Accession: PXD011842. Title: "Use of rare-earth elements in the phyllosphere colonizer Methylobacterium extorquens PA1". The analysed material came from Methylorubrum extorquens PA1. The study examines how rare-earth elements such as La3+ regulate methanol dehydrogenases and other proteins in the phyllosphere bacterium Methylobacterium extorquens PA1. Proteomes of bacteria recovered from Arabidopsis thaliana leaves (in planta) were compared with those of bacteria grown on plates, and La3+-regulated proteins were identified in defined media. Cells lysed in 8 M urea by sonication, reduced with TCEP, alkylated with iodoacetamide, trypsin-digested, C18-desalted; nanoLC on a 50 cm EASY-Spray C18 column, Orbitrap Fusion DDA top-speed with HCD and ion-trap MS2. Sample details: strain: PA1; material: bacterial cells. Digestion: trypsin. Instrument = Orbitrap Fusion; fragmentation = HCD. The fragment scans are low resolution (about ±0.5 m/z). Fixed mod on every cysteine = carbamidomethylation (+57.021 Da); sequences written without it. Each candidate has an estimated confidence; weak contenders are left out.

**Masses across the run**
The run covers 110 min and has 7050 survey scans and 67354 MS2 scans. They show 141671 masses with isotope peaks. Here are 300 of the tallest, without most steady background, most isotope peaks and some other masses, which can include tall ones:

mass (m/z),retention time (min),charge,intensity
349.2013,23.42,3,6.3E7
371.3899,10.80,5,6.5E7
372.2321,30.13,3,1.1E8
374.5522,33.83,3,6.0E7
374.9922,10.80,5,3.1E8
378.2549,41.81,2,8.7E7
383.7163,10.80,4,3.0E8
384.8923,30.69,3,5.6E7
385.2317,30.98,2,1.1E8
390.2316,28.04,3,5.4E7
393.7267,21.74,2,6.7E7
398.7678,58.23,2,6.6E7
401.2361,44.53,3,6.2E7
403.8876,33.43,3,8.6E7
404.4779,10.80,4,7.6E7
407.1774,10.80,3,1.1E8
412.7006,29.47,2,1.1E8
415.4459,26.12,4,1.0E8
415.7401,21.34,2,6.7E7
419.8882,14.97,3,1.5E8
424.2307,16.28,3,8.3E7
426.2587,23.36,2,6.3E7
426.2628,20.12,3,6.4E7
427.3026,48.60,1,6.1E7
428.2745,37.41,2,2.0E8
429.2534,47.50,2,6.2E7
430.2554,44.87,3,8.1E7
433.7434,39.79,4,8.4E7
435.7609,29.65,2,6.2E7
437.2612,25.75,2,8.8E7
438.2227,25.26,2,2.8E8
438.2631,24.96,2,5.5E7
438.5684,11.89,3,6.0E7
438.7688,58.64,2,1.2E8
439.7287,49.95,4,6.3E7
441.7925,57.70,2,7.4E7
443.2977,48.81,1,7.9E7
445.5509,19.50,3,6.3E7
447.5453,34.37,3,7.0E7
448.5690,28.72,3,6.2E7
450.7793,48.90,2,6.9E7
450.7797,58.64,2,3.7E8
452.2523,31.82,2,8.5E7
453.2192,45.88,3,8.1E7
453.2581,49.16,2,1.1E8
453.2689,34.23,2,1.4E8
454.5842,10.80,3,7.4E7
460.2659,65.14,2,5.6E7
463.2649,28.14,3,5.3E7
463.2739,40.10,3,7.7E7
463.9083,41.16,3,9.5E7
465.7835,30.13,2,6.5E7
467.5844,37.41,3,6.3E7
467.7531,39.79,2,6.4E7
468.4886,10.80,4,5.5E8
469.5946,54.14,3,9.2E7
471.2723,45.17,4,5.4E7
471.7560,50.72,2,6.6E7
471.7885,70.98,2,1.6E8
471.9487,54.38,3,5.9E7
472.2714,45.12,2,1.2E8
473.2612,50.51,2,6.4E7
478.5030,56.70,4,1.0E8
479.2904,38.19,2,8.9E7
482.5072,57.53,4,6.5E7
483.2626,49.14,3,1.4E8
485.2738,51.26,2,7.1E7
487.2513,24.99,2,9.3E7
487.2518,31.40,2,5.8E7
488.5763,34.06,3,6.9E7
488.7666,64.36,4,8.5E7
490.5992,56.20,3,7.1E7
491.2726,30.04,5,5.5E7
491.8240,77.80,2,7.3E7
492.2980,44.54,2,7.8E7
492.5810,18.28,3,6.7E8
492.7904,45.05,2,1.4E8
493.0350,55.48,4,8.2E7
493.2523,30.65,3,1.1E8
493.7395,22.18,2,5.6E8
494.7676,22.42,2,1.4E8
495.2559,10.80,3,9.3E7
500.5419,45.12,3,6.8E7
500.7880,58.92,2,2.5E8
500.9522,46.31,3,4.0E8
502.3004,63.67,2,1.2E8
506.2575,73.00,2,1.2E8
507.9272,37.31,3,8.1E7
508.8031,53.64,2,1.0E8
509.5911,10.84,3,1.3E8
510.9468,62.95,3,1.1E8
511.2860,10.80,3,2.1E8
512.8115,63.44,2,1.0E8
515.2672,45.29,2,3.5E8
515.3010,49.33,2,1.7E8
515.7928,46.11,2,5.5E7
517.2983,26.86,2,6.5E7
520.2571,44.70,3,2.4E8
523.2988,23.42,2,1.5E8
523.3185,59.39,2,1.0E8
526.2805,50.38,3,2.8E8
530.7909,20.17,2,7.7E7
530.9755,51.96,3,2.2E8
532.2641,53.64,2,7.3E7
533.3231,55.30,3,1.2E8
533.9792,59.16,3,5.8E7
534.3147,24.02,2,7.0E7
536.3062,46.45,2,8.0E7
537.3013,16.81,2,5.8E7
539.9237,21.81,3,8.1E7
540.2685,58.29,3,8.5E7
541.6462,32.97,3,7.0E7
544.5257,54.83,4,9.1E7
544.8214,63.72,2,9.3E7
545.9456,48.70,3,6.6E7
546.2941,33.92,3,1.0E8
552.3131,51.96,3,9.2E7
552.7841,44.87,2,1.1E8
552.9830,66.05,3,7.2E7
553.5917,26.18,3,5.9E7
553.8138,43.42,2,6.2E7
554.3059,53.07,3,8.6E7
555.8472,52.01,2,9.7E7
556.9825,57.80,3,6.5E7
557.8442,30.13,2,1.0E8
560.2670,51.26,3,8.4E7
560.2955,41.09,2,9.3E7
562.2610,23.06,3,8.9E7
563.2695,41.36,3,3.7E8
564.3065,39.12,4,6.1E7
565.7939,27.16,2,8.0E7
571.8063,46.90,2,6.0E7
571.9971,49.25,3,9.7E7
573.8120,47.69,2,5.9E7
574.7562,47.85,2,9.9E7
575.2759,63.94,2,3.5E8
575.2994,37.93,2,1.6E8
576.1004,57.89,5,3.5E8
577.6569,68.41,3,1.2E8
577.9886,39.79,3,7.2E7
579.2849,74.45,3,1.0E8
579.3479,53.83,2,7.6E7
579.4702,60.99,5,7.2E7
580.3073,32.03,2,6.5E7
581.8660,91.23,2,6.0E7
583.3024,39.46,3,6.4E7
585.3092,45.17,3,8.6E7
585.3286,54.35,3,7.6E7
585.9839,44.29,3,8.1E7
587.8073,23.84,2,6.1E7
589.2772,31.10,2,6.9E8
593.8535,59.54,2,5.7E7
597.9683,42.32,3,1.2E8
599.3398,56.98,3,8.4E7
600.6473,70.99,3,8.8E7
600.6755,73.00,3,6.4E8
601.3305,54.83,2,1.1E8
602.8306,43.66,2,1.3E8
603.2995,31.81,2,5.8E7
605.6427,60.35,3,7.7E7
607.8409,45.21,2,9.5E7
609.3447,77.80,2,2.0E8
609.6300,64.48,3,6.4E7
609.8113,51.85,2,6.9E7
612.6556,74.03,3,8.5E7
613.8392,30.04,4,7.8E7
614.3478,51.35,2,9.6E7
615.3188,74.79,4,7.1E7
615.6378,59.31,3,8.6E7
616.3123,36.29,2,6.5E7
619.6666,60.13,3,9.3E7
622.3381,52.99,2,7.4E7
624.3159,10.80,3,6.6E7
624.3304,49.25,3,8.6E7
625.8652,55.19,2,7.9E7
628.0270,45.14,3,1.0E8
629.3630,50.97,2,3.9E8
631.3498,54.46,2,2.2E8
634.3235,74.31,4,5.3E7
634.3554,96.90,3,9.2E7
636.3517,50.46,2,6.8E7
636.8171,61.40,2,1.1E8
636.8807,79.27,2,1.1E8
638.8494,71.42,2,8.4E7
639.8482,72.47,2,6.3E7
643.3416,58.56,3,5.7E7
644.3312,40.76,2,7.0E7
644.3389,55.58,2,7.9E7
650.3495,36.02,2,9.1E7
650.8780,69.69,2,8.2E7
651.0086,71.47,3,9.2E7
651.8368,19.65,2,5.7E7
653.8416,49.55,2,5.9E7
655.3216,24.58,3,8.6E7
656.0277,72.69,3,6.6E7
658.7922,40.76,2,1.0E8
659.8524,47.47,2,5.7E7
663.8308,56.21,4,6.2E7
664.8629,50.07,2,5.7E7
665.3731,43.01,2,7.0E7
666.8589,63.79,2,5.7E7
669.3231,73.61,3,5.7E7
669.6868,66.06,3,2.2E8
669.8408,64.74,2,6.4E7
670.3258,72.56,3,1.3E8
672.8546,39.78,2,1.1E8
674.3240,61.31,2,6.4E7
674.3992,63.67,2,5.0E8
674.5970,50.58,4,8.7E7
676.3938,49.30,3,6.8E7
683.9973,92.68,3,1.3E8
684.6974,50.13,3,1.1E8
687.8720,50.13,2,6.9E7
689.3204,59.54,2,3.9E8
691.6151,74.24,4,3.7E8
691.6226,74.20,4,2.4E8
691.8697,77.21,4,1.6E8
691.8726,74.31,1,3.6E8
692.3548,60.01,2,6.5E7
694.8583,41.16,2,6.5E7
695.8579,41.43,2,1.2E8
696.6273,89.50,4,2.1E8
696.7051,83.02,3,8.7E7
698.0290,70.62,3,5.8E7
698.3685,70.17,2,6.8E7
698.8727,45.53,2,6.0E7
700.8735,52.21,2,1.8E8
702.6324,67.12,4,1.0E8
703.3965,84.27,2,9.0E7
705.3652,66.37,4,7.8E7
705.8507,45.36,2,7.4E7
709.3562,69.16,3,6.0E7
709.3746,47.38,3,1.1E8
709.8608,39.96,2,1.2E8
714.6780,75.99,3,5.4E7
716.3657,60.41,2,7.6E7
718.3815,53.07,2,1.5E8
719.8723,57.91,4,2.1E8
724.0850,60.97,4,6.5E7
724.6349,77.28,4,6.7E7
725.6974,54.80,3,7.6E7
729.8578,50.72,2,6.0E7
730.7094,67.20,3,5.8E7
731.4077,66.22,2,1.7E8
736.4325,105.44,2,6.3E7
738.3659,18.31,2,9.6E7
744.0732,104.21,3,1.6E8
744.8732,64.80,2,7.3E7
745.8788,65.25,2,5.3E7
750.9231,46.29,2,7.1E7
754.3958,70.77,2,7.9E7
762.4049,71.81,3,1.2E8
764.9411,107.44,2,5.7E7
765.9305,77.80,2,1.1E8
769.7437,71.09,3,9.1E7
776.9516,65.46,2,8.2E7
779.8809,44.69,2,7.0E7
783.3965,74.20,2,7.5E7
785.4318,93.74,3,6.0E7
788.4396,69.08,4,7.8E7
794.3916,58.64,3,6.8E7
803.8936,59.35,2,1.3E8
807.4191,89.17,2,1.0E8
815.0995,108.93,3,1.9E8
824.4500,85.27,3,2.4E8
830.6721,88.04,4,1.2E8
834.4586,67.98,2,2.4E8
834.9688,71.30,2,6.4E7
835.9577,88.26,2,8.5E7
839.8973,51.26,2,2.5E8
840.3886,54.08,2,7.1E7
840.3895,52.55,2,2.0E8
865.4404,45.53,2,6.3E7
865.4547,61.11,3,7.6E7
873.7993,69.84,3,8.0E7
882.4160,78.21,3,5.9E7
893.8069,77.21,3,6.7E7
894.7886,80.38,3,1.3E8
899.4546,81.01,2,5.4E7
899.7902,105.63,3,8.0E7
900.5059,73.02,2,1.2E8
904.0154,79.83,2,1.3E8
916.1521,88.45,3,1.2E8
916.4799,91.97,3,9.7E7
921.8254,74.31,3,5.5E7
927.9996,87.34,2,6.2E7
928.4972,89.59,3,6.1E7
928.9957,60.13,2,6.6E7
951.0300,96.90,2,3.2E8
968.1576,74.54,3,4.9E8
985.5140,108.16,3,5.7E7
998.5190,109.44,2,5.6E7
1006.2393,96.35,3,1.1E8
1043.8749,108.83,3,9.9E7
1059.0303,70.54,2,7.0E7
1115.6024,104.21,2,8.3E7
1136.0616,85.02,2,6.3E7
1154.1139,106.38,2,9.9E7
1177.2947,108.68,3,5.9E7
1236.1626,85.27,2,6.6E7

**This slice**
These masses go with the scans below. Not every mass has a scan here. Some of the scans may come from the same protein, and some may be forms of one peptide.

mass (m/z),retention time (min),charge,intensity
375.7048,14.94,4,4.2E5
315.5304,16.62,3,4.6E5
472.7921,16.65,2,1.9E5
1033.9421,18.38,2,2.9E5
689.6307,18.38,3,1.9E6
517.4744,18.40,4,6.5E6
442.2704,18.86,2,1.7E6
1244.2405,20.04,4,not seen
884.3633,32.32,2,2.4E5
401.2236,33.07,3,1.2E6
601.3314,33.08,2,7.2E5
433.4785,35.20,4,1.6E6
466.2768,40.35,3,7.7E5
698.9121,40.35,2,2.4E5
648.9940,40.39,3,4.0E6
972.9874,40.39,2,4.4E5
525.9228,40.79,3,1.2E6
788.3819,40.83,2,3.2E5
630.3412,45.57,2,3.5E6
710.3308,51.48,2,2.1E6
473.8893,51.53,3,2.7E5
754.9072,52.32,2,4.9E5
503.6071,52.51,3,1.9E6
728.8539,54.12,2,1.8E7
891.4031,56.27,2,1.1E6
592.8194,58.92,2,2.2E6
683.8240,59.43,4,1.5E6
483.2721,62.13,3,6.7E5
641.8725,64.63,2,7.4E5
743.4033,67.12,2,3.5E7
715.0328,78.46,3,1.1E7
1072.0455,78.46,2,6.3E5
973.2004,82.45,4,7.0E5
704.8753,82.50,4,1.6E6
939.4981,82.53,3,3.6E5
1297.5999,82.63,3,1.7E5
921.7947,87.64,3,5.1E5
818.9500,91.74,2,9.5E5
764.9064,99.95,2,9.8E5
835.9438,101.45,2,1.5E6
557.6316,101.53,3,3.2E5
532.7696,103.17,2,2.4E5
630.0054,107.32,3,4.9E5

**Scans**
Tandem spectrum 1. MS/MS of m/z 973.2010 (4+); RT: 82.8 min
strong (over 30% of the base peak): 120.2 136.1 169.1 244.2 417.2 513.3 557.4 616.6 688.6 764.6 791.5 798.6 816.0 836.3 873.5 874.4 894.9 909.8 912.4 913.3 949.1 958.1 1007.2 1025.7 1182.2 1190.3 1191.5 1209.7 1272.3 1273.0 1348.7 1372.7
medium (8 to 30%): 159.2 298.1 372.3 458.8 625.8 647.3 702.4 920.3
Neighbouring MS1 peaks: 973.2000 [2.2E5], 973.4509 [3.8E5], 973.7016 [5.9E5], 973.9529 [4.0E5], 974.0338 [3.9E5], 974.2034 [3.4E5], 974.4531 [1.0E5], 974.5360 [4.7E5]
What each peak is:
- y2+, 244.2
- y3+, 372.3
- y7+, 873.5
- y22++, 1190.3
- b10++, 625.8
- b11+, 1348.7
- Imm-F, 120.2
- Imm-Y, 136.1
- Imm-W, 159.2
- y7+ M+1, 874.4
Interpretation: VVGHAWYWSYVYPAEGDKGGFTFDANVDEEQQPK (low)
Protein: Cytochrome c oxidase subunit 2 (Mchl_3587, B7KVJ9, Methylorubrum extorquens), if the peptide is right

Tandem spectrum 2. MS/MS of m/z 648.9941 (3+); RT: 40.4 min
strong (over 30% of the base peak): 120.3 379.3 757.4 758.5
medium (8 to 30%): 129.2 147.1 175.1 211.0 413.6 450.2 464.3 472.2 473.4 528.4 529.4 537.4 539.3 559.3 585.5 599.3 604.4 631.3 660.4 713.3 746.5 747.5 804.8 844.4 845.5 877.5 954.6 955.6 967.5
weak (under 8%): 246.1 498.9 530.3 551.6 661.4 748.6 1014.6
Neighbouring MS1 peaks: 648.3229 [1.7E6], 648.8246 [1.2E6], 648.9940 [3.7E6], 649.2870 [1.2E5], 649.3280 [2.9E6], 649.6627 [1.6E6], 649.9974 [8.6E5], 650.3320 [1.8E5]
What each peak is:
- y2+, 246.1
- y4+, 472.2
- y5+, 559.3
- y6+, 660.4
- y7+, 757.4
- y7++, 379.3
- y8+, 844.4
- b7+, 713.3
- b10+, 954.6
- b11++, 551.6
- a2+, 147.1
- y1+ or b2+, 175.1
- Imm-F, 120.3
- y7+ M+1, 758.5
- b10+ M+1, 955.6
Interpretation: SSPLKAEPSGFSPTSPEAR (very high)
Protein: S49 family peptidase (BK022_08455, A0A1S1P7E6, Methylorubrum extorquens)

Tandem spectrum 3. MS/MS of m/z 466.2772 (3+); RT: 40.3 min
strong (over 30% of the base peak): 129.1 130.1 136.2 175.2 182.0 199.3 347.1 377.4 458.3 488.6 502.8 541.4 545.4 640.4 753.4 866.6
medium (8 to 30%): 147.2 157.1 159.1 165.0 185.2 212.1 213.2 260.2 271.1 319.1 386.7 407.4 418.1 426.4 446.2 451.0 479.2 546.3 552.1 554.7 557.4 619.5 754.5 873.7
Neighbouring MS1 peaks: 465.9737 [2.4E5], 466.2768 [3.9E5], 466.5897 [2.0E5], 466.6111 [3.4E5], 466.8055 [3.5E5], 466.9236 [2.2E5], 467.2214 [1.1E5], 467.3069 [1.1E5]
What each peak is:
- y1+, 147.2
- y3+, 347.1
- y5+, 541.4
- y6+, 640.4
- y7+, 753.4
- y7++, 377.4
- y8+, 866.6
- b3+, 260.2
- y1-H2O+, 129.1
- y1-NH3+, 130.1
- a2+, 175.2
- y7+ M+1, 754.5
Interpretation: TTGTAVILVGHVTK (very high)
Protein: DNA repair protein RadA (radA, A0AAX3WEV8, Methylorubrum extorquens)

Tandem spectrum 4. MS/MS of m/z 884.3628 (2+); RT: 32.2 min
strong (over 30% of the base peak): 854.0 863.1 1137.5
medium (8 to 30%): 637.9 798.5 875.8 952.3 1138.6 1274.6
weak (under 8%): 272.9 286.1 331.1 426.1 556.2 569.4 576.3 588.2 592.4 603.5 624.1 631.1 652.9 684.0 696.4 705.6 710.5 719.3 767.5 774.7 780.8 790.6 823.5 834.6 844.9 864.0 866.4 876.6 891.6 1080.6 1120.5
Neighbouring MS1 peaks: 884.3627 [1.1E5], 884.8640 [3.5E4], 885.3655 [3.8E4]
What each peak is:
- y5+, 576.3
- y8+, 952.3
- y9+, 1080.6
- y10+, 1137.5
- y10++, 569.4
- y11+, 1274.6
- y11++, 637.9
- y12++, 719.3
- b3+, 331.1
- b5+, 631.1
- y3-NH3+, 286.1
- y10-NH3+, 1120.5
- y14++ or b7-H2O+, 798.5
- y10+ M+1, 1138.6
Interpretation: (carb)-EGTYHGQCSELCGAR (high)
Protein: Cytochrome c oxidase subunit 2 (Mchl_3587, B7KVJ9, Methylorubrum extorquens)

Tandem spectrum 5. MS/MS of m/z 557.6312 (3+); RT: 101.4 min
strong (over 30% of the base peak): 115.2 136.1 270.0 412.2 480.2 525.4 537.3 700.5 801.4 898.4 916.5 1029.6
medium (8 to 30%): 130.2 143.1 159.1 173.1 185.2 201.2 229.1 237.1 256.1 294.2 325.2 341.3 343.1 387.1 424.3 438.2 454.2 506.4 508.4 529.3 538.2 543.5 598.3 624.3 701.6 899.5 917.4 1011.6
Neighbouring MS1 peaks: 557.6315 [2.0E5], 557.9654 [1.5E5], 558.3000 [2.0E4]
What each peak is:
- y2+, 294.2
- y3+, 480.2
- y4+, 537.3
- y5+, 700.5
- y6+, 801.4
- y7+, 916.5
- y8+, 1029.6
- b2+, 143.1
- b3+, 256.1
- b4+, 343.1
- b6+, 543.5
- y1-NH3+, 130.2
- y8-H2O++, 506.4
- b4-H2O+, 325.2
- b6-H2O+, 525.4
- b7-H2O+, 624.3
- a2+, 115.2
- Imm-Y, 136.1
- Imm-W, 159.1
- y4+ M+1, 538.2
- y5+ M+1, 701.6
- y7+ M+1, 917.4
Interpretation: AALSSIVLDTYGWFK (very high)
Protein: S49 family peptidase (BK022_08455, A0A1S1P7E6, Methylorubrum extorquens)

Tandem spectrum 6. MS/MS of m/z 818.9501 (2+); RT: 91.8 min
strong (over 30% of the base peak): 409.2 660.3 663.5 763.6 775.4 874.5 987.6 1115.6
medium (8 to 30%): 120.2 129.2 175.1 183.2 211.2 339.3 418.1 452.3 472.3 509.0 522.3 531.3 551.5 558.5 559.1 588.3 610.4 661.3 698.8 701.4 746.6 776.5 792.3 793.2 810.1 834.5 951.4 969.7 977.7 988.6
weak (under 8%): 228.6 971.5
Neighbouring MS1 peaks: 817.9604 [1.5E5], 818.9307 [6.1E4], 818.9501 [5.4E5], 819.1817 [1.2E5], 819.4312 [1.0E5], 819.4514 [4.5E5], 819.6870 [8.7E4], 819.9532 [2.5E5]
What each peak is:
- y1+, 175.1
- y5+, 531.3
- y6+, 660.3
- y7+, 775.4
- y8+, 874.5
- y9+, 987.6
- y10+, 1115.6
- y10++, 558.5
- y12++, 663.5
- b4+, 409.2
- b5+, 522.3
- b9+, 977.7
- b11++, 610.4
- b7+ or y14++, 763.6
- precursor-H2O++, 810.1
- y6+ M+1, 661.3
- y7+ M+1, 776.5
- y9+ M+1, 988.6
Interpretation: (pyro)-QSLPLKLVDELGGER (very high)
Protein: S49 family peptidase (BK022_08455, A0A1S1P7E6, Methylorubrum extorquens)

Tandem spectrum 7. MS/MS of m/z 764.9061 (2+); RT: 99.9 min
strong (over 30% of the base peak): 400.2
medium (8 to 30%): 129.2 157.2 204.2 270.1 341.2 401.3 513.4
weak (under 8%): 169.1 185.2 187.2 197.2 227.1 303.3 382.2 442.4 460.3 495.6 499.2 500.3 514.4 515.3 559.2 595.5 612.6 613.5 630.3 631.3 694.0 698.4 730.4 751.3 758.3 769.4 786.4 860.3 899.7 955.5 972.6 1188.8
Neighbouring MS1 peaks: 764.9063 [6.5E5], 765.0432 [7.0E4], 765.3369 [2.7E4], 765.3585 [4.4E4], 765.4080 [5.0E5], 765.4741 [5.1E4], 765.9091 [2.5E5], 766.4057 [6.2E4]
What each peak is:
- y2+, 204.2
- y3+, 303.3
- y4+, 400.2
- y5+, 513.4
- y6+, 612.6
- y9+, 972.6
- y12++, 630.3
- b1+, 157.2
- b2+, 270.1
- b3+, 341.2
- b4+, 442.4
- b7+, 786.4
- y2-NH3+, 187.2
- y6-NH3+, 595.5
- y9-NH3+, 955.5
- b7-NH3+, 769.4
- a7+, 758.3
- a1+ or y1-H2O+, 129.2
- y4+ M+1, 401.3
- y5+ M+1, 514.4
Interpretation: (carb)-LLATDNDMVIPVGK (high)
Protein: Cytochrome c oxidase subunit 2 (Mchl_3587, B7KVJ9, Methylorubrum extorquens)

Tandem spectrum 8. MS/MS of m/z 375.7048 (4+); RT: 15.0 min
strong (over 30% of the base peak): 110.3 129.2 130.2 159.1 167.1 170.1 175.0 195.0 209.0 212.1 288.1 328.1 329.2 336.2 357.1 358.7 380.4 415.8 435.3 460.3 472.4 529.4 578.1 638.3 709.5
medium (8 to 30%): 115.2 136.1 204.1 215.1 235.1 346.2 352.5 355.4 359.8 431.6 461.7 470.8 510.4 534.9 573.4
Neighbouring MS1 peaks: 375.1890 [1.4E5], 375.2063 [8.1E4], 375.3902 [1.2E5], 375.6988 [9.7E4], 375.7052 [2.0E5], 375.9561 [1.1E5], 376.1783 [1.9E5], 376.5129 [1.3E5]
What each peak is:
- y1+, 175.0
- y3+, 435.3
- y6++, 380.4
- y7++, 415.8
- y8++, 472.4
- y9++, 529.4
- y10++, 578.1
- y11+++, 431.6
- b2+, 209.0
- b3+, 346.2
- Imm-H, 110.3
- Imm-Y, 136.1
Interpretation: AHHPNLAAPRPYR (very high)
Protein: YcaO-like family protein (KEC54_15110, A0AAX3WAH0, Methylorubrum extorquens)

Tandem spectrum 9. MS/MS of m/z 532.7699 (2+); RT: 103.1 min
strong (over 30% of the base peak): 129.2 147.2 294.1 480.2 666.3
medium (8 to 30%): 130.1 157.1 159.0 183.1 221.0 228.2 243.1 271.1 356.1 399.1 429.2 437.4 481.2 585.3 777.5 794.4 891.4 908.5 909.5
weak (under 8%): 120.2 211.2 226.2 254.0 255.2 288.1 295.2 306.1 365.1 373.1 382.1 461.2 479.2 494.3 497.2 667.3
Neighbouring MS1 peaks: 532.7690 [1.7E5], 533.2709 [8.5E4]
What each peak is:
- y1+, 147.2
- y2+, 294.1
- y3+, 480.2
- y4+, 666.3
- y5+, 794.4
- y6+, 908.5
- b1+, 157.1
- b2+, 271.1
- b3+, 399.1
- b4+, 585.3
- y6-NH3+, 891.4
- b2-NH3+, 254.0
- b3-NH3+, 382.1
- a1+, 129.2
- a2+, 243.1
- Imm-F, 120.2
- Imm-W, 159.0
- y3+ M+1, 481.2
- y4+ M+1, 667.3
- y6+ M+1, 909.5
Interpretation: (carb)-LNQWWFK (high)
Protein: Cytochrome c oxidase subunit 2 (Mchl_3587, B7KVJ9, Methylorubrum extorquens)

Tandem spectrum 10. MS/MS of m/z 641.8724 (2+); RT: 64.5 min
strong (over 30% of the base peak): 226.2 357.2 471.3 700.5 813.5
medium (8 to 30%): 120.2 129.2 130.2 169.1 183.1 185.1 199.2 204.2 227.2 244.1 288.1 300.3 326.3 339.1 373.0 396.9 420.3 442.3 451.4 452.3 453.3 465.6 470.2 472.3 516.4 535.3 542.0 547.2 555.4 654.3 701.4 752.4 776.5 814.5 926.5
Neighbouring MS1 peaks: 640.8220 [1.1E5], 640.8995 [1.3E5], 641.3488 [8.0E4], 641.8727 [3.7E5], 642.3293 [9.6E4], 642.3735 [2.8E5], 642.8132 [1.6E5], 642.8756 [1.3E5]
What each peak is:
- y2+, 204.2
- y5+, 471.3
- y8+, 700.5
- y9+, 813.5
- y10+, 926.5
- b3+, 244.1
- b4+, 357.2
- b5+, 470.2
- y1-H2O+, 129.2
- y3-NH3+, 300.3
- b3-H2O+, 226.2
- b5-H2O+, 452.3
- a5+, 442.3
- a6+, 555.4
- y5+ M+1, 472.3
- y8+ M+1, 701.4
- y9+ M+1, 814.5
Interpretation: GSVILLGGDPGIGK (high)
Protein: DNA repair protein RadA (radA, A0AAX3WEV8, Methylorubrum extorquens)

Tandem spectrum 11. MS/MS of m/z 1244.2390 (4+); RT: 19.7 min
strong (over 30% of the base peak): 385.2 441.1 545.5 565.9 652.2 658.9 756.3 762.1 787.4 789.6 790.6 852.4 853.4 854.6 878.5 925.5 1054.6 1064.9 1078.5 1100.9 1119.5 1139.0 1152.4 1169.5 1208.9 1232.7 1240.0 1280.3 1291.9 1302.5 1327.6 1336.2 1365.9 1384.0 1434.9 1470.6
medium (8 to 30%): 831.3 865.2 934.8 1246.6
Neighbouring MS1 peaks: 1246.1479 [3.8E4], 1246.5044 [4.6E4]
What each peak is: no ion series assigned
Interpretation: no peptide assigned

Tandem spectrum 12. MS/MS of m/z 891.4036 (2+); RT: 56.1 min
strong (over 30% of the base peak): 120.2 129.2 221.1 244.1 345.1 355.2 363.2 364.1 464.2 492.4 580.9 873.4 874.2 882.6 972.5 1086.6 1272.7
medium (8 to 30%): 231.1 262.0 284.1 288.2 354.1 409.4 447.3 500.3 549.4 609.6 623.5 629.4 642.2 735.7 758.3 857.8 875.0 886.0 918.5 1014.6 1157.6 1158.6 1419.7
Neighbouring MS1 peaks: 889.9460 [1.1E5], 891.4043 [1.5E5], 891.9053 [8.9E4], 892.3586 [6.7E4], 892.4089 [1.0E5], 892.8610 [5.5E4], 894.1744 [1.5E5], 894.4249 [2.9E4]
What each peak is:
- y4+, 500.3
- y5+, 629.4
- y6+, 758.3
- y7+, 873.4
- y8+, 972.5
- y9+, 1086.6
- y10+, 1157.6
- y11+, 1272.7
- y12+, 1419.7
- b3+, 262.0
- b4+, 363.2
- y1-H2O+, 129.2
- b5-H2O+, 492.4
- y2+ or b3-H2O+, 244.1
- precursor-H2O++, 882.6
- Imm-F, 120.2
- y7+ M+1, 874.2
- y10+ M+1, 1158.6
Interpretation: GGFTFDANVDEEQQPK (very high)
Protein: Cytochrome c oxidase subunit 2 (Mchl_3587, B7KVJ9, Methylorubrum extorquens)

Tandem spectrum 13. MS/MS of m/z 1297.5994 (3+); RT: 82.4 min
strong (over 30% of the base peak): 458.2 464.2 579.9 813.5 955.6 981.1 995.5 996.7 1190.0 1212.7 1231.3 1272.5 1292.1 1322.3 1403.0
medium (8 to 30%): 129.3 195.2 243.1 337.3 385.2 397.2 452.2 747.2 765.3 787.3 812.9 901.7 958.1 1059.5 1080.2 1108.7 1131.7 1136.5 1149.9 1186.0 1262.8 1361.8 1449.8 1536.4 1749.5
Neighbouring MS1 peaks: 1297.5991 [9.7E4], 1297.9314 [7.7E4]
What each peak is:
- y11+, 1272.5
- y17++, 955.6
- y22++, 1190.0
- y30++, 1749.5
- y32+++, 1231.3
- b5+, 464.2
- b7+, 813.5
- b21++, 1186.0
- y23-H2O++, 1262.8
- y25++ or b25++, 1403.0
Interpretation: VVGHAWYWSYVYPAEGDKGGFTFDANVDEEQQPK selected as M+1 (low)
Protein: Cytochrome c oxidase subunit 2 (Mchl_3587, B7KVJ9, Methylorubrum extorquens), if the peptide is right

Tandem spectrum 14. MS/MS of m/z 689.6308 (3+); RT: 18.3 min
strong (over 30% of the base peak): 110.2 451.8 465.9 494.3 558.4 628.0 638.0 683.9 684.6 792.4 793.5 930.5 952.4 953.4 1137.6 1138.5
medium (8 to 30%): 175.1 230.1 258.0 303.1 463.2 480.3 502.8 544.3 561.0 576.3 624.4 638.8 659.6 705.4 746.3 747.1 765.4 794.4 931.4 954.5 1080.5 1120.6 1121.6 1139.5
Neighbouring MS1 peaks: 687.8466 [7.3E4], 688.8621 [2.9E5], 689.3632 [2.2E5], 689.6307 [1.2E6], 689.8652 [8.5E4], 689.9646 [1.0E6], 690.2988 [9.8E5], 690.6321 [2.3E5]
Relative to scan 4, this peptide measures about 299.16 Da heavier. The peaks in common include that scan's y5+, y8+, y9+, y10+ and y11++. Shifted by that mass: scan 4's b5+ to 930.5 (b8+ here).
What each peak is:
- y1+, 175.1
- y3+, 303.1
- y4+, 463.2
- y5+, 576.3
- y6+, 705.4
- y7+, 792.4
- y8+, 952.4
- y9+, 1080.5
- y10+, 1137.6
- y11++, 638.0
- y12+++, 480.3
- y16+++, 628.0
- b7+, 793.5
- b8+, 930.5
- b8++, 465.9
- b9++, 494.3
- b10++, 558.4
- b13++, 746.3
- a7+, 765.4
- precursor-H2O+++, 683.9
- Imm-H, 110.2
- b7+ M+1, 794.4
- b8+ M+1, 931.4
- y8+ M+1, 953.4
- y10+ M+1, 1138.5
Interpretation: ADREGTYHGQCSELCGAR (very high)
Protein: Cytochrome c oxidase subunit 2 (Mchl_3587, B7KVJ9, Methylorubrum extorquens)

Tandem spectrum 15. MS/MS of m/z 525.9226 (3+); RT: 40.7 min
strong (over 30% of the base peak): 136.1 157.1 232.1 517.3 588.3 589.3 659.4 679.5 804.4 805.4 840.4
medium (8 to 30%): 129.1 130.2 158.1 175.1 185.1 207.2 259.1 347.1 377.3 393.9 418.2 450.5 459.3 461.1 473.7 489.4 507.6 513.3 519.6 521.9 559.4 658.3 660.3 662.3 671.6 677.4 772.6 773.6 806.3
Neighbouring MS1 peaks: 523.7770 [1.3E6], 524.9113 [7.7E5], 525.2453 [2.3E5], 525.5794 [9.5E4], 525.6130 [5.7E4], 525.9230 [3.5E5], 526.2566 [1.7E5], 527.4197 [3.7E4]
What each peak is:
- y1+, 175.1
- y2+, 232.1
- y3+, 347.1
- y4+, 418.2
- y5+, 517.3
- y6+, 588.3
- y7+, 659.4
- y8+, 772.6
- b7+, 804.4
- b8++, 459.3
- y1-H2O+, 157.1
- b6-H2O+, 658.3
- b7-H2O++, 393.9
- a1+, 129.1
- y7+ M+1, 660.3
- b7+ M+1, 805.4
Interpretation: RGMDESQIAAVADGR (very high)
Protein: S49 family peptidase (BK022_08455, A0A1S1P7E6, Methylorubrum extorquens)

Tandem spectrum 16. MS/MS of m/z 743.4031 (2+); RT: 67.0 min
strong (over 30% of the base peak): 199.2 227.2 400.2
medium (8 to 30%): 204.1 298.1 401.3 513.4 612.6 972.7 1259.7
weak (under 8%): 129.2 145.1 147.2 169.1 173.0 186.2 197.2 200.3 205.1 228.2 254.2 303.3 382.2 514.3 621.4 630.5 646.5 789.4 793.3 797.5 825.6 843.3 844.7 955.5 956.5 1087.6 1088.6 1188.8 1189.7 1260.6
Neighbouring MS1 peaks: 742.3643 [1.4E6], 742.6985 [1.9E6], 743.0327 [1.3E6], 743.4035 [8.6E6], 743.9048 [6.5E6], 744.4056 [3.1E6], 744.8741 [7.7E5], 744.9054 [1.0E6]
Relative to scan 7, this peptide measures about 43.01 Da lighter. Shared peaks include that scan's y2+, y3+, y4+, y5+, y6+, y9+ and y12++. Moved by the same mass: scan 7's b2+ to 227.2, b3+ to 298.1.
What each peak is:
- y1+, 147.2
- y2+, 204.1
- y3+, 303.3
- y4+, 400.2
- y5+, 513.4
- y6+, 612.6
- y9+, 972.7
- y10+, 1087.6
- y11+, 1188.8
- y12+, 1259.7
- y12++, 630.5
- b2+, 227.2
- b3+, 298.1
- y1-H2O+, 129.2
- y2-H2O+, 186.2
- a2+, 199.2
- y4+ M+1, 401.3
- y10+ M+1, 1088.6
- y11+ M+1, 1189.7
- y12+ M+1, 1260.6
Interpretation: LLATDNDMVIPVGK (very high)
Protein: Cytochrome c oxidase subunit 2 (Mchl_3587, B7KVJ9, Methylorubrum extorquens)

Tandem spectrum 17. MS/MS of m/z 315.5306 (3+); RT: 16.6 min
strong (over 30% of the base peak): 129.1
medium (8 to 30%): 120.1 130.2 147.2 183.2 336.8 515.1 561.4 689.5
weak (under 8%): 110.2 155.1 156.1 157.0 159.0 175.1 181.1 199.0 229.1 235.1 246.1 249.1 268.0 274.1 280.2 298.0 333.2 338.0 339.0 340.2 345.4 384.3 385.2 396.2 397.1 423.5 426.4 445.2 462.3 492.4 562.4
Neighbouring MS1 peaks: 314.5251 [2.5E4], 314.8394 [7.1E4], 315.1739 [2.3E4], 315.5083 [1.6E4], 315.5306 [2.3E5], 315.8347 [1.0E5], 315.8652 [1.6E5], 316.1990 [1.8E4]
What each peak is:
- y1+, 147.2
- y2+, 246.1
- y3+, 333.2
- y4+, 462.3
- y5+, 561.4
- y6+, 689.5
- y6++, 345.4
- y8++, 423.5
- b2+, 157.0
- b4+, 384.3
- a2+ or y1-H2O+, 129.1
- y5+ M+1, 562.4
Interpretation: VGVKVESVK (very high)
Protein: S49 family peptidase (BK022_08455, A0A1S1P7E6, Methylorubrum extorquens)

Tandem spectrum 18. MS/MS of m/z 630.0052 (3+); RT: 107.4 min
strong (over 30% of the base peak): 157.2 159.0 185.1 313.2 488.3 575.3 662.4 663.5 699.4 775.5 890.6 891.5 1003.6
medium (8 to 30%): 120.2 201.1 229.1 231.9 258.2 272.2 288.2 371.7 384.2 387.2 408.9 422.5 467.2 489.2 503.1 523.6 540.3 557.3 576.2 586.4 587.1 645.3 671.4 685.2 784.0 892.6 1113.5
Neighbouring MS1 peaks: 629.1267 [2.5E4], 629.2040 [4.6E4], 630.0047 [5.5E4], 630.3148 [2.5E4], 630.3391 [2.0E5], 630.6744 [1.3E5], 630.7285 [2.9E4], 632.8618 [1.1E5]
What each peak is:
- y2+, 288.2
- y4+, 488.3
- y5+, 575.3
- y6+, 662.4
- y7+, 775.5
- y8+, 890.6
- y9+, 1003.6
- b2+, 185.1
- b3+, 313.2
- b4+, 384.2
- b5++, 258.2
- b7+, 699.4
- b10+, 1113.5
- y6-NH3+, 645.3
- y10-H2O++, 586.4
- a7+, 671.4
- a2+ or y1-H2O+, 157.2
- b10++ or y5-H2O+, 557.3
- Imm-W, 159.0
- y4+ M+1, 489.2
- y5+ M+1, 576.2
- y6+ M+1, 663.5
- y8+ M+1, 891.5
Interpretation: ALQAMLAWLDLSSAELR (very high)
Protein: YcaO-like family protein (KEC54_15110, A0AAX3WAH0, Methylorubrum extorquens)

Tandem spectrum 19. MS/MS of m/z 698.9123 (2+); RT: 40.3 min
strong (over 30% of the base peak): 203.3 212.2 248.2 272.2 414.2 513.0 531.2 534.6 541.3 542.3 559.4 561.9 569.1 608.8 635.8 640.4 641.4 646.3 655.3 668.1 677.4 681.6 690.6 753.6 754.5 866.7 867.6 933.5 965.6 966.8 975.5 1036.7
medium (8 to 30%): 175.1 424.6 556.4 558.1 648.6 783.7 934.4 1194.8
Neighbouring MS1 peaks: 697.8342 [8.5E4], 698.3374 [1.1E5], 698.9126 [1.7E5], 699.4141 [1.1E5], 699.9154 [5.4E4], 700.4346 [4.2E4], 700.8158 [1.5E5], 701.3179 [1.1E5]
The same neutral mass as scan 3, at another charge and at about the same time. Shared peaks include scan 3's y5+, y6+, y7+ and y8+.
What each peak is:
- y2+, 248.2
- y5+, 541.3
- y6+, 640.4
- y7+, 753.6
- y8+, 866.7
- y9+, 965.6
- y10+, 1036.7
- y12+, 1194.8
- y13++, 648.6
- b6+, 531.2
- b5-H2O+, 414.2
- a2+, 175.1
Interpretation: TTGTAVILVGHVTK (very high)
Protein: DNA repair protein RadA (radA, A0AAX3WEV8, Methylorubrum extorquens)

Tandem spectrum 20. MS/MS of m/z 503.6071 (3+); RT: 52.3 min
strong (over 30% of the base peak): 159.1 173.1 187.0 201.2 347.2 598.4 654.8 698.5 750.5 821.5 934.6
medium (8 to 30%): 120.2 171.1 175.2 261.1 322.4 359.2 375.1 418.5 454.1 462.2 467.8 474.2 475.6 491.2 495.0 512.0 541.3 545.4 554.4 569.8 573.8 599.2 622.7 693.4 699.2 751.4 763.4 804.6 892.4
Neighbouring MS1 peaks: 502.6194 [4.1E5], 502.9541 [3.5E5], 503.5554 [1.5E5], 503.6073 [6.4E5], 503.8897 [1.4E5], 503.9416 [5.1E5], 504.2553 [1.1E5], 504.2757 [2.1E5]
What each peak is:
- y4+, 491.2
- y6+, 693.4
- y6++, 347.2
- y7+, 750.5
- y8+, 821.5
- y9+, 934.6
- y9++, 467.8
- y10++, 541.3
- y11++, 569.8
- y12++, 598.4
- y13++, 654.8
- y14++, 698.5
- b2+, 201.2
- y4-NH3+, 474.2
- a2+, 173.1
- Imm-F, 120.2
- y7+ M+1, 751.4
Interpretation: ISIGGFIAGSDSTRK (very high)
Protein: S49 family peptidase (BK022_08455, A0A1S1P7E6, Methylorubrum extorquens)

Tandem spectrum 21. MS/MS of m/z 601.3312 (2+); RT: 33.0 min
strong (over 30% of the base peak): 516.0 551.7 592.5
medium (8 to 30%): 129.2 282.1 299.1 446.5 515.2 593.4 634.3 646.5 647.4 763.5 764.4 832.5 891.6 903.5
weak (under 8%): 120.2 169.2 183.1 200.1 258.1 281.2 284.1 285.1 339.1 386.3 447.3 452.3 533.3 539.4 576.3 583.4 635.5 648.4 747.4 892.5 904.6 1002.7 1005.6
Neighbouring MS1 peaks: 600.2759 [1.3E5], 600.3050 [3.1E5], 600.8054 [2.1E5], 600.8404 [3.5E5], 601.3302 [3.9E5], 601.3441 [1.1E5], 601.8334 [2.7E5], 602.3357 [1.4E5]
What each peak is:
- y4+, 533.3
- y5+, 646.5
- y6+, 832.5
- y7+, 903.5
- y7++, 452.3
- y8+, 1002.7
- b2+, 200.1
- b3+, 299.1
- y1-H2O+, 129.2
- y2-H2O+, 258.1
- y3-H2O+, 386.3
- b2-NH3+, 183.1
- b3-H2O+, 281.2
- b3-NH3+, 282.1
- b5-NH3+, 539.4
- precursor-H2O++, 592.5
- y7+ M+1, 904.6
Interpretation: QAVAWLEKEK (very high)
Protein: S49 family peptidase (BK022_08455, A0A1S1P7E6, Methylorubrum extorquens)

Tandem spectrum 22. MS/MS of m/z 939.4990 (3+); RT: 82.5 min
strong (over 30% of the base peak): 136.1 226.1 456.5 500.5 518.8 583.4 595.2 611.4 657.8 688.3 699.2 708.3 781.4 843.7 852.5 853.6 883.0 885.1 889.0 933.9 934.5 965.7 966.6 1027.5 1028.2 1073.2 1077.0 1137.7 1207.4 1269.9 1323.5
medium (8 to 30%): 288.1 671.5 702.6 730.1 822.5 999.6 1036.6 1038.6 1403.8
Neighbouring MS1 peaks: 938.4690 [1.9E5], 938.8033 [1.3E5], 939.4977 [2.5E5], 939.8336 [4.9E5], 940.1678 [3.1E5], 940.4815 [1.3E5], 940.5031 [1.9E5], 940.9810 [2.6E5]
What each peak is:
- y5+, 595.2
- y7+, 781.4
- y8+, 852.5
- y9+, 965.7
- y10+, 1036.6
- y10++, 518.8
- y11+, 1137.7
- b2+, 226.1
- b15+, 1403.8
- b15++, 702.6
- precursor-H2O+++, 933.9
- Imm-Y, 136.1
- y8+ M+1, 853.6
- y9+ M+1, 966.6
Interpretation: KPMVAFVDGTAASGAYITAIAADHIVAR (high)
Protein: S49 family peptidase (BK022_08455, A0A1S1P7E6, Methylorubrum extorquens)

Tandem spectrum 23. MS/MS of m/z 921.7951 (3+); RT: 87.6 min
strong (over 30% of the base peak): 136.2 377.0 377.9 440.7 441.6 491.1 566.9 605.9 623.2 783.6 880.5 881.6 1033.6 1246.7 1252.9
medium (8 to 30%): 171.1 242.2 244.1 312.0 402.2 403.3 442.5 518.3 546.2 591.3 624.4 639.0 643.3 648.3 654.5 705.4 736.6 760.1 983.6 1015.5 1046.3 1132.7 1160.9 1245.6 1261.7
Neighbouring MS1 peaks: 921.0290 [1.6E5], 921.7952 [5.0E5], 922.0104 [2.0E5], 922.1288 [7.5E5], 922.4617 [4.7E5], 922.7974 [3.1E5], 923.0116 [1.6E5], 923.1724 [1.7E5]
What each peak is:
- y4+, 402.2
- y9+, 783.6
- y10+, 880.5
- y15++, 760.1
- y24++, 1246.7
- b5+, 643.3
- b9+, 1033.6
- b10+, 1132.7
- b10++, 566.9
- b11+, 1245.6
- b11++, 623.2
- b9-H2O+, 1015.5
- Imm-Y, 136.2
- y10+ M+1, 881.6
Interpretation: DRLEEAGFDVLYVDCTPPGGGIGVVK (high)
Protein: YcaO-like family protein (KEC54_15110, A0AAX3WAH0, Methylorubrum extorquens)

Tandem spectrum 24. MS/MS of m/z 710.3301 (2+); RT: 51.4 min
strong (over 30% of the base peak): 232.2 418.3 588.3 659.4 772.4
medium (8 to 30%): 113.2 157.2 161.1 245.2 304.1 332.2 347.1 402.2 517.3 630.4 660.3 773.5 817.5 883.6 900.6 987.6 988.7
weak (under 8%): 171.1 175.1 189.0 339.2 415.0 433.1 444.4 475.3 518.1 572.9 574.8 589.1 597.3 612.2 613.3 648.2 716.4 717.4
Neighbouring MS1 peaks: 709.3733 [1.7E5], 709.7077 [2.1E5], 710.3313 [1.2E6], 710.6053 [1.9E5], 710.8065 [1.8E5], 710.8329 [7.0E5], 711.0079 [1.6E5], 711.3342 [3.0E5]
Compared with scan 15, the neutral mass is about 156.10 Da lighter. Shared peaks include scan 15's y1+, y2+, y3+, y4+, y5+, y6+, y7+ and y8+. Shifted by that mass: that scan's b7+ to 648.2 (b6+ here).
What each peak is:
- y1+, 175.1
- y2+, 232.2
- y3+, 347.1
- y4+, 418.3
- y5+, 517.3
- y6+, 588.3
- y7+, 659.4
- y8+, 772.4
- y9+, 900.6
- y10+, 987.6
- b2+, 189.0
- b3+, 304.1
- b4+, 433.1
- b6+, 648.2
- y1-H2O+, 157.2
- b2-H2O+, 171.1
- b4-H2O+, 415.0
- a2+, 161.1
- y5+ M+1, 518.1
- y6+ M+1, 589.1
- y7+ M+1, 660.3
- y8+ M+1, 773.5
- y10+ M+1, 988.7
Interpretation: GMDESQIAAVADGR (very high)
Protein: S49 family peptidase (BK022_08455, A0A1S1P7E6, Methylorubrum extorquens)

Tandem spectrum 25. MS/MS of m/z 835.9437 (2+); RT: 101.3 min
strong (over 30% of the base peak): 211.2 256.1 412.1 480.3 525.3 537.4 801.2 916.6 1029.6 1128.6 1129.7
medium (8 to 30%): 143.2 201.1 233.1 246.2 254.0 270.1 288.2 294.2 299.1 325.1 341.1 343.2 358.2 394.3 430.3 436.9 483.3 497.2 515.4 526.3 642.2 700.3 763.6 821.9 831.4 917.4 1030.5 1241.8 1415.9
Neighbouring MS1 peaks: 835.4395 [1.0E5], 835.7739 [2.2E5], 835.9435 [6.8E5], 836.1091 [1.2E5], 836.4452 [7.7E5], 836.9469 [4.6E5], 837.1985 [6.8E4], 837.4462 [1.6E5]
The same neutral mass as scan 5, in a different charge state and at about the same time. Shared peaks include that scan's b4+, y2+, y3+, y4+, y5+, y6+, y7+ and y8+.
What each peak is:
- y2+, 294.2
- y3+, 480.3
- y4+, 537.4
- y5+, 700.3
- y6+, 801.2
- y7+, 916.6
- y8+, 1029.6
- y9+, 1128.6
- y10+, 1241.8
- y12+, 1415.9
- b2+, 143.2
- b3+, 256.1
- b4+, 343.2
- b5+, 430.3
- b7+, 642.2
- b4-H2O+, 325.1
- b5-H2O+, 412.1
- b6-H2O+, 525.3
- a6+ or y8++, 515.4
- y7+ M+1, 917.4
- y8+ M+1, 1030.5
- y9+ M+1, 1129.7
Interpretation: AALSSIVLDTYGWFK (very high)
Protein: S49 family peptidase (BK022_08455, A0A1S1P7E6, Methylorubrum extorquens)

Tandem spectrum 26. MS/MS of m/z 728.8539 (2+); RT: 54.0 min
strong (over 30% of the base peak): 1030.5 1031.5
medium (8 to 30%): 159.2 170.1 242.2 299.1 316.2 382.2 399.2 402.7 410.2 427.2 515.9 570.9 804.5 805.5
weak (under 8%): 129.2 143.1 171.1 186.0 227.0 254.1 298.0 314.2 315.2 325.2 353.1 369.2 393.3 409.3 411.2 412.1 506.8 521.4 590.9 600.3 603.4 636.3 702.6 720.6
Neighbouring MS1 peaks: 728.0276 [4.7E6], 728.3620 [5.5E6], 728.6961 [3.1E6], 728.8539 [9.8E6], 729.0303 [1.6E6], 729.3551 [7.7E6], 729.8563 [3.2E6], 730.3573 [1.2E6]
What each peak is:
- y3+, 393.3
- y4+, 521.4
- y6+, 804.5
- y6++, 402.7
- y8+, 1030.5
- y8++, 515.9
- b2+, 129.2
- b3+, 242.2
- b4+, 299.1
- b5+, 427.2
- y9-H2O++, 570.9
- b5-H2O+, 409.3
- b5-NH3+, 410.2
- b7-NH3+, 636.3
- a5+, 399.2
- Imm-W, 159.2
- b5-NH3+ M+1, 411.2
- y6+ M+1, 805.5
- y8+ M+1, 1031.5
Interpretation: AGIGQPEPWQMSR (very high)
Protein: Cytochrome c oxidase subunit 2 (Mchl_3587, B7KVJ9, Methylorubrum extorquens)

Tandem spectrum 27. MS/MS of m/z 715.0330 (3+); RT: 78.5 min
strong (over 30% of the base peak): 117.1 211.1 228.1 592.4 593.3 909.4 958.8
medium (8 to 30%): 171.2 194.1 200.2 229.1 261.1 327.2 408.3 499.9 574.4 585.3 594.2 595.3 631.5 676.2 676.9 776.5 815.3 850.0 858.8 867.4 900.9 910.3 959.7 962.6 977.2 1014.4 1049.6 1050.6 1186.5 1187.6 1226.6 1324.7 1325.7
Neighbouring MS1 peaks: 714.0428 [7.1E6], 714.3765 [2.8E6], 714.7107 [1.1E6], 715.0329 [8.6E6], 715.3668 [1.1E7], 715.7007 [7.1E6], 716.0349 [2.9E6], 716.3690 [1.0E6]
What each peak is:
- y3+, 261.1
- y4+, 408.3
- y6+, 592.4
- y9+, 962.6
- y10+, 1049.6
- y11+, 1186.5
- y15++, 815.3
- y16++, 858.8
- y17++, 909.4
- y18++, 958.8
- b2+, 228.1
- b3+, 327.2
- y6-H2O+, 574.4
- b2-NH3+, 211.1
- a2+, 200.2
- b14++ or y8+, 776.5
- y6+ M+1, 593.3
- y10+ M+1, 1050.6
- y11+ M+1, 1187.6
Interpretation: VQVTSDDVIHSWAIPSFGGK (very high)
Protein: Cytochrome c oxidase subunit 2 (Mchl_3587, B7KVJ9, Methylorubrum extorquens)

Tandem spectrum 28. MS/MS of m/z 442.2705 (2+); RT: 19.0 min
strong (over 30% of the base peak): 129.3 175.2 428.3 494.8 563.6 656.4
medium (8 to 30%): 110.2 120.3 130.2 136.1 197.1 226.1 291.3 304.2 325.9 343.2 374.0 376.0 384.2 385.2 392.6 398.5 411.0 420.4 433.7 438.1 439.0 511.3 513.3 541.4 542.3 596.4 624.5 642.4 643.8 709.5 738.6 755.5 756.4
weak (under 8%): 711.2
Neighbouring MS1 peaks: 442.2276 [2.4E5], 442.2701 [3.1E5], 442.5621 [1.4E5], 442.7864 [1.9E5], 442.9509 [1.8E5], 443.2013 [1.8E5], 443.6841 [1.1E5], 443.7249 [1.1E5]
What each peak is:
- y1+, 175.2
- y5+, 513.3
- y6+, 642.4
- y7+, 755.5
- b4+, 428.3
- b5+, 541.4
- b7+, 709.5
- y3+ or a3+, 343.2
- b5+ M+1, 542.3
- y7+ M+1, 756.4
Interpretation: KIEGLPAR (very high)
Protein: YcaO-like family protein (KEC54_15110, A0AAX3WAH0, Methylorubrum extorquens)

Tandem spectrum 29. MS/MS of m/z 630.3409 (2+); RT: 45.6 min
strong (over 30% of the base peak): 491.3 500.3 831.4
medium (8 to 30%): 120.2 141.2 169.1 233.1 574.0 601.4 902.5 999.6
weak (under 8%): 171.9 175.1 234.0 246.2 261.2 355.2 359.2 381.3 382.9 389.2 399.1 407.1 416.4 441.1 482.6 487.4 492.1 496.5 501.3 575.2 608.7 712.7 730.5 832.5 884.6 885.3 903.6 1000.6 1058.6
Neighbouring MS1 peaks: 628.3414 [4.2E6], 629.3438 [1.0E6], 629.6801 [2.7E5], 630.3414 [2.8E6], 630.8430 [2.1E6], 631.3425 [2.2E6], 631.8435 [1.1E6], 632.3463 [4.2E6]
What each peak is:
- y1+, 175.1
- y2+, 246.2
- y3+, 359.2
- y4+, 487.4
- y5+, 601.4
- y6+, 730.5
- y7+, 831.4
- y7++, 416.4
- y8+, 902.5
- y9+, 999.6
- y9++, 500.3
- y10++, 574.0
- b2+, 261.2
- y9-H2O++, 491.3
- a2+, 233.1
- Imm-F, 120.2
- y7+ M+1, 832.5
- y8+ M+1, 903.6
- y9+ M+1, 1000.6
Interpretation: LFPATENQIAR (very high)
Protein: S49 family peptidase (BK022_08455, A0A1S1P7E6, Methylorubrum extorquens)

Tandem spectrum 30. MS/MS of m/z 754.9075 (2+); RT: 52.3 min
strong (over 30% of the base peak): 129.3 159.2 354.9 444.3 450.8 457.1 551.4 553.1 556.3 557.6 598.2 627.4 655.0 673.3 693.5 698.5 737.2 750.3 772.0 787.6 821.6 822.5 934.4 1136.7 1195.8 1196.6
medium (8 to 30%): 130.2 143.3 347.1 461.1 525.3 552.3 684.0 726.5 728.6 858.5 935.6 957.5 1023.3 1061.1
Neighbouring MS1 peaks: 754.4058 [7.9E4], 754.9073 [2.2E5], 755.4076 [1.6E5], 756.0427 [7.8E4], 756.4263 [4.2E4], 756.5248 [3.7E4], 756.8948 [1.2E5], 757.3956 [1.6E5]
The same neutral mass as scan 20, at another charge and at about the same time. Shared peaks include that scan's y6+, y7+, y8+, y9+, y13++ and y14++.
What each peak is:
- y6+, 693.5
- y7+, 750.3
- y8+, 821.6
- y9+, 934.4
- y12+, 1195.8
- y13++, 655.0
- y14++, 698.5
- y1-H2O+, 129.3
- y9+ M+1, 935.6
Interpretation: ISIGGFIAGSDSTRK (very high)
Protein: S49 family peptidase (BK022_08455, A0A1S1P7E6, Methylorubrum extorquens)

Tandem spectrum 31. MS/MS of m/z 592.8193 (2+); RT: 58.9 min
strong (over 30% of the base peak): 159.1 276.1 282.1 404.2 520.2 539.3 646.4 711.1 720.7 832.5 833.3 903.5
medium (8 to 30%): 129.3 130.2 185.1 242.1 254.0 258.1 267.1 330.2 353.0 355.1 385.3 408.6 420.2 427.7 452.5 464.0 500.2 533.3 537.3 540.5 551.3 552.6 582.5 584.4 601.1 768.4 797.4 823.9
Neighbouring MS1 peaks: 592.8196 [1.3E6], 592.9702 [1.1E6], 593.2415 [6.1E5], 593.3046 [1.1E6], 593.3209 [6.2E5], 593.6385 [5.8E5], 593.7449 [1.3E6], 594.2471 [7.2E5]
Compared with scan 21, this peptide measures about 17.02 Da lighter. Recurring here: scan 21's y4+, y5+, y6+, y7+ and y7++. Moved by the same mass: that scan's b3+ to 282.1.
What each peak is:
- y2+, 276.1
- y3+, 404.2
- y4+, 533.3
- y5+, 646.4
- y6+, 832.5
- y7+, 903.5
- y7++, 452.5
- y9++, 537.3
- b3+, 282.1
- b4+, 353.0
- b5+, 539.3
- y2-H2O+, 258.1
- Imm-W, 159.1
Interpretation: (pyro)-QAVAWLEKEK (very high)
Protein: S49 family peptidase (BK022_08455, A0A1S1P7E6, Methylorubrum extorquens)

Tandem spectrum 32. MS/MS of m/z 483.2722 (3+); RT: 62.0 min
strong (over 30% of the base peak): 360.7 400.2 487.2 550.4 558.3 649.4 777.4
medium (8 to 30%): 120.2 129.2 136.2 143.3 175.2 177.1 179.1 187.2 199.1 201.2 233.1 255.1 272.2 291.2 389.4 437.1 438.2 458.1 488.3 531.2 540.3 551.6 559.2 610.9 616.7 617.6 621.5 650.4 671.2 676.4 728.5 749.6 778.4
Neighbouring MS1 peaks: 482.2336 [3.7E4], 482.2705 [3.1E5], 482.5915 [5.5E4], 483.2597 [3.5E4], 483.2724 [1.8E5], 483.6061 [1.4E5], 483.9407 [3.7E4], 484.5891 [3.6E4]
What each peak is:
- y1+, 175.2
- y2+, 272.2
- y4+, 400.2
- y5+, 487.2
- y6+, 558.3
- y8+, 728.5
- b4+, 437.1
- b5+, 550.4
- b6+, 649.4
- b7++, 360.7
- b8+, 777.4
- b8++, 389.4
- y5+ M+1, 488.3
- b5+ M+1, 551.6
- y6+ M+1, 559.2
- b6+ M+1, 650.4
- b8+ M+1, 778.4
Interpretation: HIADLVAGIASGAPR (very high)
Protein: DNA repair protein RadA (radA, A0AAX3WEV8, Methylorubrum extorquens)

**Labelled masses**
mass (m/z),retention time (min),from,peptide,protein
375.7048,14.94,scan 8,AHHPNLAAPRPYR,YcaO-like family protein (A0AAX3WAH0)
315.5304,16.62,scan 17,VGVKVESVK,S49 family peptidase (A0A1S1P7E6)
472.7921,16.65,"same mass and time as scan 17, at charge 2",VGVKVESVK,S49 family peptidase (A0A1S1P7E6)
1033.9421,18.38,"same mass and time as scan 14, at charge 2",ADREGTYHGQCSELCGAR,Cytochrome c oxidase subunit 2 (B7KVJ9)
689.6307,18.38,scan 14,ADREGTYHGQCSELCGAR,Cytochrome c oxidase subunit 2 (B7KVJ9)
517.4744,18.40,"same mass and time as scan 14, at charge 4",ADREGTYHGQCSELCGAR,Cytochrome c oxidase subunit 2 (B7KVJ9)
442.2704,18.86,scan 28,KIEGLPAR,YcaO-like family protein (A0AAX3WAH0)
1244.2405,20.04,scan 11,unknown,-
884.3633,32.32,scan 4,(carb)-EGTYHGQCSELCGAR,Cytochrome c oxidase subunit 2 (B7KVJ9)
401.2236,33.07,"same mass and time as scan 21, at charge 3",QAVAWLEKEK,S49 family peptidase (A0A1S1P7E6)
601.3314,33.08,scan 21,QAVAWLEKEK,S49 family peptidase (A0A1S1P7E6)
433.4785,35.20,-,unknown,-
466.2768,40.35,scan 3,TTGTAVILVGHVTK,radA
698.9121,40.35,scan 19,TTGTAVILVGHVTK,radA
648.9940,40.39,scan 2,SSPLKAEPSGFSPTSPEAR,S49 family peptidase (A0A1S1P7E6)
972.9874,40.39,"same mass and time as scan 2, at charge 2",SSPLKAEPSGFSPTSPEAR,S49 family peptidase (A0A1S1P7E6)
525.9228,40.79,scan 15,RGMDESQIAAVADGR,S49 family peptidase (A0A1S1P7E6)
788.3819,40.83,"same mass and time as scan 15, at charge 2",RGMDESQIAAVADGR,S49 family peptidase (A0A1S1P7E6)
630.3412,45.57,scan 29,LFPATENQIAR,S49 family peptidase (A0A1S1P7E6)
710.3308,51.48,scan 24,GMDESQIAAVADGR,S49 family peptidase (A0A1S1P7E6)
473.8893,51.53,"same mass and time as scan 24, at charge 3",GMDESQIAAVADGR,S49 family peptidase (A0A1S1P7E6)
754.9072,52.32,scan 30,ISIGGFIAGSDSTRK,S49 family peptidase (A0A1S1P7E6)
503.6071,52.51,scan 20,ISIGGFIAGSDSTRK,S49 family peptidase (A0A1S1P7E6)
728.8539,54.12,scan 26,AGIGQPEPWQMSR,Cytochrome c oxidase subunit 2 (B7KVJ9)
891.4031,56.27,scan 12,GGFTFDANVDEEQQPK,Cytochrome c oxidase subunit 2 (B7KVJ9)
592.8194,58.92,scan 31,(pyro)-QAVAWLEKEK,S49 family peptidase (A0A1S1P7E6)
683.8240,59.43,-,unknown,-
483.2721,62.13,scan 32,HIADLVAGIASGAPR,radA
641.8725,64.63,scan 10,GSVILLGGDPGIGK,radA
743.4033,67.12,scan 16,LLATDNDMVIPVGK,Cytochrome c oxidase subunit 2 (B7KVJ9)
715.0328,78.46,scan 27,VQVTSDDVIHSWAIPSFGGK,Cytochrome c oxidase subunit 2 (B7KVJ9)
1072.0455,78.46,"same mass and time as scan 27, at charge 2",VQVTSDDVIHSWAIPSFGGK,Cytochrome c oxidase subunit 2 (B7KVJ9)
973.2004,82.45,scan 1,VVGHAWYWSYVYPAEGDKGGFTFDANVDEEQQPK (uncertain),"Cytochrome c oxidase subunit 2 (B7KVJ9), if the peptide is right"
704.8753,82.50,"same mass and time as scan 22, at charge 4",KPMVAFVDGTAASGAYITAIAADHIVAR,S49 family peptidase (A0A1S1P7E6)
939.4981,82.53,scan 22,KPMVAFVDGTAASGAYITAIAADHIVAR,S49 family peptidase (A0A1S1P7E6)
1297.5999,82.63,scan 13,VVGHAWYWSYVYPAEGDKGGFTFDANVDEEQQPK selected as M+1 (uncertain),"Cytochrome c oxidase subunit 2 (B7KVJ9), if the peptide is right"
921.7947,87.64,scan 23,DRLEEAGFDVLYVDCTPPGGGIGVVK,YcaO-like family protein (A0AAX3WAH0)
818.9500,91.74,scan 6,(pyro)-QSLPLKLVDELGGER,S49 family peptidase (A0A1S1P7E6)
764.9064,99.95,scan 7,(carb)-LLATDNDMVIPVGK,Cytochrome c oxidase subunit 2 (B7KVJ9)
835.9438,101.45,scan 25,AALSSIVLDTYGWFK,S49 family peptidase (A0A1S1P7E6)
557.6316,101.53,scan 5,AALSSIVLDTYGWFK,S49 family peptidase (A0A1S1P7E6)
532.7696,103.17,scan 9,(carb)-LNQWWFK,Cytochrome c oxidase subunit 2 (B7KVJ9)
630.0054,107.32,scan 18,ALQAMLAWLDLSSAELR,YcaO-like family protein (A0AAX3WAH0)

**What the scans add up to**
- Scans 2, 5, 6, 15, 17, 20, 21, 22, 24, 25, 29, 30 and 31: 10 peptides of S49 family peptidase (BK022_08455, A0A1S1P7E6, Methylorubrum extorquens). These scans cover residues 47-72, 114-141, 165-207, 214-228 and 234-258 of its 321 residues.
- Scans 3, 10, 19 and 32: 3 peptides of DNA repair protein RadA (radA, A0AAX3WEV8, Methylorubrum extorquens). These scans cover residues 92-105, 209-222 and 447-461 of its 476 residues.
- Scans 4, 7, 9, 12, 14, 16, 26 and 27: 7 peptides of Cytochrome c oxidase subunit 2 (Mchl_3587, B7KVJ9, Methylorubrum extorquens). These scans cover residues 30-42, 155-184, 188-207 and 215-239 of its 279 residues. Scans 1 and 13 may belong here too.
- Scans 8, 18, 23 and 28: 4 peptides of YcaO-like family protein (KEC54_15110, A0AAX3WAH0, Methylorubrum extorquens). These scans cover residues 13-25, 31-38, 362-378 and 414-439 of its 539 residues.